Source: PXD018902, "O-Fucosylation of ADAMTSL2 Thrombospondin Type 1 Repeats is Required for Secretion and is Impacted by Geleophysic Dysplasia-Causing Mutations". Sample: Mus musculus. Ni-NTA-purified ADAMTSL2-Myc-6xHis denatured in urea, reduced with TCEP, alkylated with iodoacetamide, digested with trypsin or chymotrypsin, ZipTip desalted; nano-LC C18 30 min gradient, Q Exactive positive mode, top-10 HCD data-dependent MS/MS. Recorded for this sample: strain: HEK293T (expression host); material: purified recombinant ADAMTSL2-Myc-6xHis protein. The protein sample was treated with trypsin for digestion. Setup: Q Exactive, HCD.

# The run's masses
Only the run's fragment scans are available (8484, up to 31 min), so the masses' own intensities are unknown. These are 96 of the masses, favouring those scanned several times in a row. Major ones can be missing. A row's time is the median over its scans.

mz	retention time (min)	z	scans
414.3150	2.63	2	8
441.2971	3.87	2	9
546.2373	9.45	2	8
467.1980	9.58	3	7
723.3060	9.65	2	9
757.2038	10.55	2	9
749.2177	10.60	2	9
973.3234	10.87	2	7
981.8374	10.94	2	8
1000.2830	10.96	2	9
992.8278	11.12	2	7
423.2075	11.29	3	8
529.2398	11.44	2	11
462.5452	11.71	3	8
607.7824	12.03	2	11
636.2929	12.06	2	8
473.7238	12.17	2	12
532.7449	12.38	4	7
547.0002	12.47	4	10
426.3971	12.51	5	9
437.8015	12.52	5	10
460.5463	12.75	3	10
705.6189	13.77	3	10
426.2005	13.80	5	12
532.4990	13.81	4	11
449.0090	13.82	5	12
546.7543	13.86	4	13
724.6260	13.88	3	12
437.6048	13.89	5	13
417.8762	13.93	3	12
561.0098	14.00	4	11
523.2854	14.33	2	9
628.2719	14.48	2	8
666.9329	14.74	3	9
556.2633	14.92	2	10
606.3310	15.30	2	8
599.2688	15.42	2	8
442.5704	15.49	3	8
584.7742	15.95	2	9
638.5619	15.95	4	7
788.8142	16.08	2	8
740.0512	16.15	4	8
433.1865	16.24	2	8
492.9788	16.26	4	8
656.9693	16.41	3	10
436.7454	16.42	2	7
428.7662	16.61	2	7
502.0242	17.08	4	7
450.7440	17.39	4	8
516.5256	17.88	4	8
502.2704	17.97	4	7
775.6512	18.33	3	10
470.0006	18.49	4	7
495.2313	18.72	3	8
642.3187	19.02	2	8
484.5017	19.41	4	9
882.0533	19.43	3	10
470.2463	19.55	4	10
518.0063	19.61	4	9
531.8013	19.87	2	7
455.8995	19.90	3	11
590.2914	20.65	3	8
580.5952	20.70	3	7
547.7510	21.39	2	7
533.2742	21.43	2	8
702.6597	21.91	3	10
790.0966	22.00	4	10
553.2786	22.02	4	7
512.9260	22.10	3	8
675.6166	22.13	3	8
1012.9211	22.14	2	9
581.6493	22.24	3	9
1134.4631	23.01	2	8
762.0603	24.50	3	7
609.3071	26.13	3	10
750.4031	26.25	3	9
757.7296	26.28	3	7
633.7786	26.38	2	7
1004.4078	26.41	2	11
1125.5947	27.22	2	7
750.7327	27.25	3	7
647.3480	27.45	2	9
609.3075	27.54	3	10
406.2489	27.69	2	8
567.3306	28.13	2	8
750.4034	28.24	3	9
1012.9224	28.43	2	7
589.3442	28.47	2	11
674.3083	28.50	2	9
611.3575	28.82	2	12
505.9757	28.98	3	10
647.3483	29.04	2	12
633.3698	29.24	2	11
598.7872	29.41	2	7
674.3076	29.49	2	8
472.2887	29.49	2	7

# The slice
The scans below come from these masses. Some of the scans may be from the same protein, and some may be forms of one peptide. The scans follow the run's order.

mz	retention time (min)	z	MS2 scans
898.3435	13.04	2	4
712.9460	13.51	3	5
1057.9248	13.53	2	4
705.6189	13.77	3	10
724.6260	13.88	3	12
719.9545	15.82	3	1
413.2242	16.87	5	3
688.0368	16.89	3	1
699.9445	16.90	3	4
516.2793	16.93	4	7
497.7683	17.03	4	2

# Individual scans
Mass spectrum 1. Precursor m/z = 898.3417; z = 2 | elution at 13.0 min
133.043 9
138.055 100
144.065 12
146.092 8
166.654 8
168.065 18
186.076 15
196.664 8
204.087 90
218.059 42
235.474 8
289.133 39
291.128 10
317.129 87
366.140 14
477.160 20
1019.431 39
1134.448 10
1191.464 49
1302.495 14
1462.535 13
Matched peaks: {"317.129": "b3+", "1191.464": "y12+", "218.059": "b2+", "1019.431": "y10+", "289.133": "a3+", "477.160": "b4+", "1302.495": "y13-NH3+", "1462.535": "y14-NH3+", "291.128": "y3+", "1134.448": "y11+", "133.043": "a1+"}
Best hit: C[Carbamidomethyl]GVC[Carbamidomethyl]QGDGSSC[Carbamidomethyl]THVTGN [90%]
From: ADAMTS-like protein 2 (Adamtsl2, Q7TSK7)

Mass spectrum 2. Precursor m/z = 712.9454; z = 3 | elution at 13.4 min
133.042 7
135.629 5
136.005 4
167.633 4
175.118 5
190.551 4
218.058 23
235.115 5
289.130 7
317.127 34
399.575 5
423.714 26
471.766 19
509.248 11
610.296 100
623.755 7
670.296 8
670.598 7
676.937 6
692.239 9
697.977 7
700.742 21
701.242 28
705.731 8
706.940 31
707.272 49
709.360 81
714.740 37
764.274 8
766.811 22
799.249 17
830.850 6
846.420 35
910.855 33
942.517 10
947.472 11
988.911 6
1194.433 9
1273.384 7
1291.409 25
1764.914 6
Matched peaks: {"610.296": "y5+", "709.360": "y6+", "707.272": "precursor-NH3+++", "714.740": "b13++", "846.420": "y7+", "317.127": "b3+", "910.855": "y16++", "706.940": "precursor-H2O+++", "423.714": "y7++", "1291.409": "b12+", "218.058": "b2+", "766.811": "y14++", "799.249": "b7+", "947.472": "y8+", "509.248": "y4+", "705.731": "b13-H2O++", "764.274": "b14++", "133.042": "a1+", "289.130": "a3+", "1273.384": "b12-H2O+", "830.850": "y15++", "988.911": "y18++", "175.118": "y1+"}
Best hit: C[Carbamidomethyl]GVC[Carbamidomethyl]QGDGSSC[Carbamidomethyl]THVTGNYR + a sodium ion in place of a proton (+21.982 Da) (site open) [90%]
From: ADAMTS-like protein 2 (Adamtsl2, Q7TSK7)

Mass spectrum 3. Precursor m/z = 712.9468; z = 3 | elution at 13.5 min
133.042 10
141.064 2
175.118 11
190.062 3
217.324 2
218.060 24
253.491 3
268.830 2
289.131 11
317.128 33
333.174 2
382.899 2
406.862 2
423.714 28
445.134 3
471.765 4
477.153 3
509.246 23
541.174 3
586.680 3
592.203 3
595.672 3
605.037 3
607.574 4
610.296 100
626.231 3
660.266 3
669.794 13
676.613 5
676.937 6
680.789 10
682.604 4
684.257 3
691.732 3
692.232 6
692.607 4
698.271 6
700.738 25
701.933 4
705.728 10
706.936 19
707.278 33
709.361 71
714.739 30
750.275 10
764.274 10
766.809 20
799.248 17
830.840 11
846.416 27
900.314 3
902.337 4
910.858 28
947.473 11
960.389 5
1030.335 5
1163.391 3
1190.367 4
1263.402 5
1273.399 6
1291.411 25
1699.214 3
The same precursor as scan 2 and at about the same time. Shared peaks include scan 2's y5+, y6+, y7+, y7++, y8+, y14++, y15++ and y16++.
Matched peaks: {"610.296": "y5+", "709.361": "y6+", "707.278": "precursor-NH3+++", "317.128": "b3+", "714.739": "b13++", "423.714": "y7++", "910.858": "y16++", "846.416": "y7+", "1291.411": "b12+", "218.060": "b2+", "509.246": "y4+", "766.809": "y14++", "706.936": "precursor-H2O+++", "799.248": "b7+", "669.794": "y12++", "830.840": "y15++", "289.131": "a3+", "175.118": "y1+", "947.473": "y8+", "133.042": "a1+", "705.728": "b13-H2O++", "764.274": "b14++", "1273.399": "b12-H2O+", "960.389": "y17++", "1030.335": "b10+", "1190.367": "b11+", "902.337": "y16-NH3++", "607.574": "y16+++", "900.314": "b17++", "190.062": "a2+", "477.153": "b4+"}
Best hit: C[Carbamidomethyl]GVC[Carbamidomethyl]QGDGSSC[Carbamidomethyl]THVTGNYR with a sodium ion in place of a proton (+21.982 Da); the site is not settled [90%]
From: ADAMTS-like protein 2 (Adamtsl2, Q7TSK7)

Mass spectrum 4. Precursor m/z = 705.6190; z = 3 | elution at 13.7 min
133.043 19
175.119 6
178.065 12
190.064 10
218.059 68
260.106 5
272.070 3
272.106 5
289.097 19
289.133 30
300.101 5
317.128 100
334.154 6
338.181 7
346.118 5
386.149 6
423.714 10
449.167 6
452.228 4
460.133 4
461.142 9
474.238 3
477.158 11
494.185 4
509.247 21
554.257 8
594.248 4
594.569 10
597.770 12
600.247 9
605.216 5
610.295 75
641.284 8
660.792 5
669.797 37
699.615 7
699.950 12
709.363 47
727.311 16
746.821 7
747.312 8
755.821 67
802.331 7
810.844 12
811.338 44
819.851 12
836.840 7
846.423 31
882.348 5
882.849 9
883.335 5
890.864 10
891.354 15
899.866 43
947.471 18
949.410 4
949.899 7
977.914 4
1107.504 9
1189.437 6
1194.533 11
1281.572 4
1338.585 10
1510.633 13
Against scan 2, this peptide measures about 21.98 Da lighter. The peaks in common include scan 2's b3+, y1+, y4+, y5+, y6+, y7+, y7++ and y8+. Shifted by that mass, divided by the ion's charge: scan 2's y14++ to 755.821, y15++ to 819.851, y16++ to 899.866, y18++ to 977.914.
Matched peaks: {"317.128": "b3+", "610.295": "y5+", "218.059": "b2+", "755.821": "y14++", "709.363": "y6+", "811.338": "y15-NH3++", "899.866": "y16++", "669.797": "y12++", "846.423": "y7+", "289.133": "a3+", "509.247": "y4+", "133.043": "a1+", "289.097": "internal C[Carbamidomethyl]Q", "947.471": "y8+", "727.311": "y13++", "891.354": "y16-NH3++", "1510.633": "y14+", "699.950": "precursor-NH3+++", "810.844": "y15-H2O++", "597.770": "y10++", "819.851": "y15++", "477.158": "b4+", "1194.533": "y10+", "1338.585": "y12+", "190.064": "a2+", "890.864": "y16-H2O++", "423.714": "y7++", "600.247": "y16+++", "461.142": "internal C[Carbamidomethyl]QGD", "1107.504": "y9+", "554.257": "y9++", "641.284": "y11++", "747.312": "y14-NH3++", "338.181": "y2+", "699.615": "precursor-H2O+++", "746.821": "y14-H2O++", "175.119": "y1+", "449.167": "a4+", "605.216": "b5+", "346.118": "internal C[Carbamidomethyl]QG", "660.792": "y12-H2O++", "260.106": "internal VC[Carbamidomethyl]", "1281.572": "y11+", "977.914": "y18++", "452.228": "y3+", "474.238": "y8++"}
Best hit: C[Carbamidomethyl]GVC[Carbamidomethyl]QGDGSSC[Carbamidomethyl]THVTGNYR [99%]
From: ADAMTS-like protein 2 (Adamtsl2, Q7TSK7)

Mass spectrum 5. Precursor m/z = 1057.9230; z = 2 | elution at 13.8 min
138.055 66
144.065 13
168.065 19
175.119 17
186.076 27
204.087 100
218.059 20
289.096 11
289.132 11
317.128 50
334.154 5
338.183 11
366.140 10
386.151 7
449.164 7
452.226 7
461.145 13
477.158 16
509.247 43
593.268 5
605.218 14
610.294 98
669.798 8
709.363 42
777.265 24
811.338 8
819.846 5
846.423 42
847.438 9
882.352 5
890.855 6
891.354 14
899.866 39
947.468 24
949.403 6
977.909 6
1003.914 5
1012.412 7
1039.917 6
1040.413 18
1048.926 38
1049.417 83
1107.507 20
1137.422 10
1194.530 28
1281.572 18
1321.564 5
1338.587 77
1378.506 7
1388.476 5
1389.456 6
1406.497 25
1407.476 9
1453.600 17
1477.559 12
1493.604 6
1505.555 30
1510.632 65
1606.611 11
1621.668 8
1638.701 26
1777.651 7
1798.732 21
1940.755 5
Same neutral mass as scan 4, at another charge and at about the same time. Shared peaks include scan 4's y10+, y11+, y12+, y12++, y14+, y15++, y16++ and y18++.
Matched peaks: {"610.294": "y5+", "1049.417": "precursor-NH3++", "1338.587": "y12+", "1510.632": "y14+", "317.128": "b3+", "509.247": "y4+", "709.363": "y6+", "846.423": "y7+", "899.866": "y16++", "1048.926": "precursor-H2O++", "1505.555": "b14+", "1194.530": "y10+", "1638.701": "y15+", "1406.497": "b13+", "777.265": "b7+", "947.468": "y8+", "1798.732": "y16+", "1107.507": "y9+", "218.059": "b2+", "1281.572": "y11+", "175.119": "y1+", "1453.600": "y13+", "477.158": "b4+", "605.218": "b5+", "891.354": "y16-NH3++", "461.145": "internal C[Carbamidomethyl]QGD", "1477.559": "a14+", "1606.611": "b15+", "289.132": "a3+", "338.183": "y2+", "289.096": "internal C[Carbamidomethyl]Q", "669.798": "y12++", "811.338": "y15-NH3++", "1621.668": "y15-NH3+", "452.226": "y3+", "449.164": "a4+", "1777.651": "b17+", "890.855": "y16-H2O++", "949.403": "y17++", "977.909": "y18++", "1389.456": "b13-NH3+", "1493.604": "y14-NH3+", "819.846": "y15++", "1321.564": "y12-NH3+", "593.268": "y5-NH3+", "1940.755": "b18+", "1388.476": "b13-H2O+"}
Best hit: C[Carbamidomethyl]GVC[Carbamidomethyl]QGDGSSC[Carbamidomethyl]THVTGNYR [99%]
From: ADAMTS-like protein 2 (Adamtsl2, Q7TSK7)

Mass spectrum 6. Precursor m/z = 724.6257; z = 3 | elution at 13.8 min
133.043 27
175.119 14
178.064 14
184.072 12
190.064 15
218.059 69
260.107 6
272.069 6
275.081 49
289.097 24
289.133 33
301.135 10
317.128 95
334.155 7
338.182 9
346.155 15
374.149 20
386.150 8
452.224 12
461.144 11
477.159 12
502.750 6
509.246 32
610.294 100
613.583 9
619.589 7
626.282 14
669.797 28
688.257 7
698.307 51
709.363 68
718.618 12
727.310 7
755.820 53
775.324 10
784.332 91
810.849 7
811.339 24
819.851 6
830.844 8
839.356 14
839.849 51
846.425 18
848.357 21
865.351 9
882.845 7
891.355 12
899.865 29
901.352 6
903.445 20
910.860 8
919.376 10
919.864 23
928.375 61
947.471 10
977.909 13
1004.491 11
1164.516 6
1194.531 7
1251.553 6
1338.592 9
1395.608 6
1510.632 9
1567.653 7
Against scan 4, the neutral mass is about 57.02 Da heavier. Shared peaks include that scan's b3+, b4+, y1+, y2+, y3+, y4+, y5+ and y6+. Shifted by that mass, divided by the ion's charge: scan 4's y7+ to 903.445, y8+ to 1004.491, y8++ to 502.750, y9+ to 1164.516, y10+ to 1251.553.
Matched peaks: {"610.294": "y5+", "317.128": "b3+", "784.332": "y14++", "218.059": "b2+", "709.363": "y6+", "928.375": "y16++", "755.820": "y13++", "839.849": "y15-NH3++", "698.307": "y12++", "289.133": "a3+", "509.246": "y4+", "669.797": "y11++", "133.043": "a1+", "289.097": "internal C[Carbamidomethyl]Q", "919.864": "y16-NH3++", "848.357": "y15++", "903.445": "y7+", "190.064": "a2+", "175.119": "y1+", "839.356": "y15-H2O++", "626.282": "y10++", "977.909": "y17++", "477.159": "b4+", "452.224": "y3+", "718.618": "precursor-H2O+++", "461.144": "internal C[Carbamidomethyl]QGD", "1004.491": "y8+", "775.324": "y14-H2O++", "919.376": "y16-H2O++", "338.182": "y2+", "1338.592": "y11+", "1510.632": "y13+", "1567.653": "y14+", "1251.553": "y10+", "1395.608": "y12+", "260.107": "internal VC[Carbamidomethyl]", "502.750": "y8++", "1164.516": "y9+"}
Best hit: C[Carbamidomethyl]GVC[Carbamidomethyl]QGDGSSC[Carbamidomethyl]TH[Carbamidomethyl]VTGNYR [75%]
From: ADAMTS-like protein 2 (Adamtsl2, Q7TSK7), if the peptide is right

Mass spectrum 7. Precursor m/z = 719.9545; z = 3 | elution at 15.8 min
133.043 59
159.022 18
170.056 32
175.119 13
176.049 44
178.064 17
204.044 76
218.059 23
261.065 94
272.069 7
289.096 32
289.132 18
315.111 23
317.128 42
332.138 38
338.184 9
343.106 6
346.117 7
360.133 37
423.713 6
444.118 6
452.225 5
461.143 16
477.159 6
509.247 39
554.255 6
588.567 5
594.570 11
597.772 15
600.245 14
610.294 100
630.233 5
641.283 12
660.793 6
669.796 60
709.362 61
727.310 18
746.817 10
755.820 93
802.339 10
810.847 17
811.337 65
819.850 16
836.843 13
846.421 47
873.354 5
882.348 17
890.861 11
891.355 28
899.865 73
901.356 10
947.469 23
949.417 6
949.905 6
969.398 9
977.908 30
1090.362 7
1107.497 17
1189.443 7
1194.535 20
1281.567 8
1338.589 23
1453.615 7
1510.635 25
Compared with scan 4, the neutral mass is about 43.01 Da heavier. The peaks in common include that scan's y12++, y13++, y14+, y14++, y15++, y16++, y16+++ and y18++. Moved by the same mass: scan 4's b2+ to 261.065, b3+ to 360.133.
Matched peaks: {"610.294": "y5+", "261.065": "b2+", "755.820": "y14++", "204.044": "b1+", "899.865": "y16++", "811.337": "y15-NH3++", "709.362": "y6+", "669.796": "y12++", "133.043": "immonium C(cam)", "846.421": "y7+", "176.049": "a1+", "317.128": "internal GVC[Carbamidomethyl]", "509.247": "y4+", "332.138": "a3+", "360.133": "b3+", "289.096": "internal C[Carbamidomethyl]Q", "977.908": "y18++", "891.355": "y16-NH3++", "1510.635": "y14+", "1338.589": "y12+", "947.469": "y8+", "1194.535": "y10+", "727.310": "y13++", "1107.497": "y9+", "810.847": "y15-H2O++", "819.850": "y15++", "461.143": "internal C[Carbamidomethyl]QGD", "597.772": "y10++", "600.245": "y16+++", "175.119": "y1+", "641.283": "y11++", "890.861": "y16-H2O++", "746.817": "y14-H2O++", "969.398": "y18-NH3++", "338.184": "y2+", "1281.567": "y11+", "1453.615": "y13+", "346.117": "internal C[Carbamidomethyl]QG", "554.255": "y9++", "660.793": "y12-H2O++", "423.713": "y7++", "452.225": "y3+"}
Best hit: [Carbamyl]-C[Carbamidomethyl]GVC[Carbamidomethyl]QGDGSSC[Carbamidomethyl]THVTGNYR [90%]
From: ADAMTS-like protein 2 (Adamtsl2, Q7TSK7)

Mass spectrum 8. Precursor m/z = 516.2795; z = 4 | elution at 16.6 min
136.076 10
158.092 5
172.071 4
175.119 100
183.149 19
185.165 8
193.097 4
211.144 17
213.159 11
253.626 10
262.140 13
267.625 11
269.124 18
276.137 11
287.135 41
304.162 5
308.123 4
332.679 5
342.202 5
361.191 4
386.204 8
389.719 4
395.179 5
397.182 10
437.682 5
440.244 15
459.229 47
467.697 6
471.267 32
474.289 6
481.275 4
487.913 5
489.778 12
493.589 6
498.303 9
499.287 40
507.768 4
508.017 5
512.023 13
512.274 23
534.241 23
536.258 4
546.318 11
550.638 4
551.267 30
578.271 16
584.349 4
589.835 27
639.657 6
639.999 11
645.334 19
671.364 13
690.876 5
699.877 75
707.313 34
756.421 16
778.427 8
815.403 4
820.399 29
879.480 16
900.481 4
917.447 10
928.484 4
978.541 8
Matched peaks: {"175.119": "y1+", "699.877": "y13++", "471.267": "y5+", "551.267": "b5+", "589.835": "y11++", "512.274": "precursor-NH3++++ M+1", "534.241": "b5-NH3+", "645.334": "y18+++", "183.149": "internal IP-CO", "211.144": "internal IP", "756.421": "y14++", "879.480": "y8+", "440.244": "y8++", "671.364": "y12++", "512.023": "precursor-NH3++++", "489.778": "y9++", "213.159": "internal LV", "276.137": "b5++", "267.625": "b5-NH3++", "546.318": "y10++", "136.076": "immonium Y", "397.182": "b4-NH3+", "978.541": "y9+", "185.165": "internal LV-CO", "778.427": "y7+", "493.589": "b13+++", "158.092": "y1-NH3+", "332.679": "b6++", "690.876": "y13-H2O++", "308.123": "internal GYS", "584.349": "y6+", "361.191": "b7++", "172.071": "internal GN", "389.719": "y7++"}
Best hit: KGNNHLGYSLVTH[Carbamidomethyl]IPAGAR [90%]
From: ADAMTS-like protein 2 (Adamtsl2, Q7TSK7)

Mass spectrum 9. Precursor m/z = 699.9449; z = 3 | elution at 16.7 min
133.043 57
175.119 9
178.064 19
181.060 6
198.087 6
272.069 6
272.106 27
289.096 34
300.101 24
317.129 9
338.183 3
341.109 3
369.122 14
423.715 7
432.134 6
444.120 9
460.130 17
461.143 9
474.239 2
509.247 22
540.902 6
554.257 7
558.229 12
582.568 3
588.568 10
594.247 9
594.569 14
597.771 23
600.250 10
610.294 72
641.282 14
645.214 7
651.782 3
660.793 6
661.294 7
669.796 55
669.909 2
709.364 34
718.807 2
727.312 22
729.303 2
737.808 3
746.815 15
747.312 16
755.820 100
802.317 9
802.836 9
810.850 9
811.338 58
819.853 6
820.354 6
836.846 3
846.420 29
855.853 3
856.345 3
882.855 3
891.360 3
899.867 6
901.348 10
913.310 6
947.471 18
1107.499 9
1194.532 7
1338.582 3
Matched peaks: no ion series assigned
Best hit: no confident match

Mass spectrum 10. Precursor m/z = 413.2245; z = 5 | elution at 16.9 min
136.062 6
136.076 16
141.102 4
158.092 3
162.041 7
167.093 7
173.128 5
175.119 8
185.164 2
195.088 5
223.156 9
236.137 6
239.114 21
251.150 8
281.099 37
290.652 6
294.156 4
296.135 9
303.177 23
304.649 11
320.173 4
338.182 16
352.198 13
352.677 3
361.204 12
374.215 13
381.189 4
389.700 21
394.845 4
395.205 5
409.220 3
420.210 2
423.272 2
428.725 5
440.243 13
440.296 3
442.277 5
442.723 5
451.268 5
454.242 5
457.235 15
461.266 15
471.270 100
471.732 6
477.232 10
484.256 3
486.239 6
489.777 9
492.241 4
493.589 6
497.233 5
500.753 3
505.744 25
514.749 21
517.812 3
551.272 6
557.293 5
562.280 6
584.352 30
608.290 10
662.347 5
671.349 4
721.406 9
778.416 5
Same neutral mass as scan 8, in a different charge state and at about the same time. A modification may sit on another residue here, which would move the fragments between the two sites. The peaks in common include that scan's b13+++, y1+, y5+ and y6+.
Matched peaks: {"471.270": "y5+", "584.352": "y6+", "505.744": "b9-H2O++", "303.177": "y3+", "514.749": "b9++", "239.114": "internal TH", "389.700": "b7++", "136.076": "immonium Y", "338.182": "internal VTH", "461.266": "y9++", "352.198": "internal THI", "374.215": "y4+", "304.649": "b5++", "608.290": "b5+", "223.156": "internal HL-CO", "296.135": "b5-NH3++", "721.406": "y7+", "175.119": "y1+", "251.150": "internal HL", "236.137": "y5++", "493.589": "b13+++", "562.280": "b10-H2O++", "454.242": "y5-NH3+", "662.347": "b12-H2O++", "451.268": "internal LVTH", "381.189": "b7-NH3++", "320.173": "internal VTH-H2O", "671.349": "b12++", "352.677": "b6-NH3++", "517.812": "y10++", "158.092": "y1-NH3+"}
Best hit: [Carbamidomethyl]-KGNNHLGYSLVTHIPAGAR [50%]; alternatively KGNNH[Carbamidomethyl]LGYSLVTHIPAGAR [10%]; alternatively K[Carbamidomethyl]GNNHLGYSLVTHIPAGAR [10%]
The site of the modification is ambiguous.
From: ADAMTS-like protein 2 (Adamtsl2, Q7TSK7), if the peptide is right

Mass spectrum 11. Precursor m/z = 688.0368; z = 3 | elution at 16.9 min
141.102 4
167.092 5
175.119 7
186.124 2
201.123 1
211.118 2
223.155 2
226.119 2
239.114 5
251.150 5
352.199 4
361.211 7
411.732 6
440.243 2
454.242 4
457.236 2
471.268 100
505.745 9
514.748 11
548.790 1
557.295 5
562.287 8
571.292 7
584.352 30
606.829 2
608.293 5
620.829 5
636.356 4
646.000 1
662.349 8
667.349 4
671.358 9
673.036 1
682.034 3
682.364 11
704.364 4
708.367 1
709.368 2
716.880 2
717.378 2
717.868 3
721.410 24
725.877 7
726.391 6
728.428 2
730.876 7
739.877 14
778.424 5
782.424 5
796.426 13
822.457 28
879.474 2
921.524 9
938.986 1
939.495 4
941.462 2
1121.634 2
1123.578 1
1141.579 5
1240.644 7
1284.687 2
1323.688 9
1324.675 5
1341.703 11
Matched peaks: {"471.268": "y5+", "584.352": "y6+", "822.457": "y8+", "721.410": "y7+", "739.877": "b13++", "796.426": "b14++", "1341.703": "b12+", "514.748": "b9++", "682.364": "precursor-NH3+++", "505.745": "b9-H2O++", "1323.688": "b12-H2O+", "921.524": "y9+", "671.358": "b12++", "662.349": "b12-H2O++", "562.287": "b10-H2O++", "1240.644": "b11+", "730.876": "b13-H2O++", "175.119": "y1+", "571.292": "b10++", "361.211": "y7++", "411.732": "y8++", "620.829": "b11++", "1324.675": "b12-NH3+", "239.114": "internal TH", "608.293": "b5+", "1141.579": "b10+", "251.150": "internal HL", "352.199": "internal THI", "454.242": "y5-NH3+", "682.034": "precursor-H2O+++", "223.155": "internal HL-CO", "211.118": "internal TH-CO", "186.124": "b1+", "1284.687": "y12+", "226.119": "b2-NH3+", "941.462": "b8+", "1121.634": "y11+", "201.123": "internal SL", "938.986": "y18++", "1123.578": "b10-H2O+"}
Best hit: [Carbamidomethyl]-KGNNHLGYSLVTHIPAGAR [45%]; alternatively K[Carbamidomethyl]GNNHLGYSLVTHIPAGAR [25%]
The site of the modification is ambiguous.
From: ADAMTS-like protein 2 (Adamtsl2, Q7TSK7), if the peptide is right

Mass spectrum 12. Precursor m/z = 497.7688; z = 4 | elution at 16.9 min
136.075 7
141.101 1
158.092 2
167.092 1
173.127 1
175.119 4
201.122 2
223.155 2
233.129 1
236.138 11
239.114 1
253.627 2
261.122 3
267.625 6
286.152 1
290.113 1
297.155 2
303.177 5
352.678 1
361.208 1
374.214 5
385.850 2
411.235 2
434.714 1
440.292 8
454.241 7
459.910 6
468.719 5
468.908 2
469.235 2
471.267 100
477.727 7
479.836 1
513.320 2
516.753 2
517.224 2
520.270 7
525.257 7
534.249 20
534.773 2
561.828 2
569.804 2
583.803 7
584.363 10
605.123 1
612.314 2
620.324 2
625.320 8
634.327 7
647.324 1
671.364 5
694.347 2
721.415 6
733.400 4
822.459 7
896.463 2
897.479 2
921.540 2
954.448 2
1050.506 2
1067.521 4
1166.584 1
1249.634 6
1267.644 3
Matched peaks: {"471.267": "y5+", "534.249": "b5+", "236.138": "y5++", "584.363": "y6+", "625.320": "b12-H2O++", "525.257": "b10-H2O++", "583.803": "b11++", "454.241": "y5-NH3+", "822.459": "y8+", "634.327": "b12++", "136.075": "immonium Y", "477.727": "b9++", "1249.634": "b12-H2O+", "267.625": "b5++", "721.415": "y7+", "374.214": "y4+", "303.177": "y3+", "671.364": "y13++", "468.719": "b9-H2O++", "175.119": "y1+", "1067.521": "b10+", "1267.644": "b12+", "297.155": "internal PAGA", "468.908": "b13+++", "921.540": "y9+", "954.448": "b9+", "1050.506": "b10-NH3+", "517.224": "b5-NH3+", "201.122": "internal SL", "694.347": "b13-NH3++", "158.092": "y1-NH3+", "286.152": "y3-NH3+", "352.678": "b7++", "1166.584": "b11+", "173.127": "internal SL-CO", "647.324": "b6+", "239.114": "internal TH", "361.208": "y7++"}
Best hit: KGN[Ammonia-loss]NHLGYSLVTHIPAGAR [35%]; alternatively KGNN[Ammonia-loss]HLGYSLVTHIPAGAR [35%]
The site of the modification is ambiguous.
From: ADAMTS-like protein 2 (Adamtsl2, Q7TSK7), if the peptide is right

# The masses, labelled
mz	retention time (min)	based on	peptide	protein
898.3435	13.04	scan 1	C[Carbamidomethyl]GVC[Carbamidomethyl]QGDGSSC[Carbamidomethyl]THVTGN	Adamtsl2
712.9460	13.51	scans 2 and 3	C[Carbamidomethyl]GVC[Carbamidomethyl]QGDGSSC[Carbamidomethyl]THVTGNYR, carrying a sodium ion in place of a proton (+21.982 Da) at an undetermined site	Adamtsl2
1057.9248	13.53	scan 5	C[Carbamidomethyl]GVC[Carbamidomethyl]QGDGSSC[Carbamidomethyl]THVTGNYR	Adamtsl2
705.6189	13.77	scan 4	C[Carbamidomethyl]GVC[Carbamidomethyl]QGDGSSC[Carbamidomethyl]THVTGNYR	Adamtsl2
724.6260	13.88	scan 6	C[Carbamidomethyl]GVC[Carbamidomethyl]QGDGSSC[Carbamidomethyl]TH[Carbamidomethyl]VTGNYR (uncertain)	Adamtsl2, if the peptide is right
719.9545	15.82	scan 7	[Carbamyl]-C[Carbamidomethyl]GVC[Carbamidomethyl]QGDGSSC[Carbamidomethyl]THVTGNYR	Adamtsl2
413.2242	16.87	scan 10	[Carbamidomethyl]-KGNNHLGYSLVTHIPAGAR (uncertain)	Adamtsl2, if the peptide is right
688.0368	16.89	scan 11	[Carbamidomethyl]-KGNNHLGYSLVTHIPAGAR (only a guess)	Adamtsl2, if the peptide is right
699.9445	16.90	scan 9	unassigned	-
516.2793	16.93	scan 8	KGNNHLGYSLVTH[Carbamidomethyl]IPAGAR	Adamtsl2
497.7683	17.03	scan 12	KGN[Ammonia-loss]NHLGYSLVTHIPAGAR (only a guess)	Adamtsl2, if the peptide is right

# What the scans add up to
- Scans 1, 2, 3, 4, 5, 7 and 8: 3 peptides of ADAMTS-like protein 2 (Adamtsl2, Q7TSK7). These scans cover residues 203-240 of its 957 residues. Scans 6, 10, 11 and 12 may belong here too.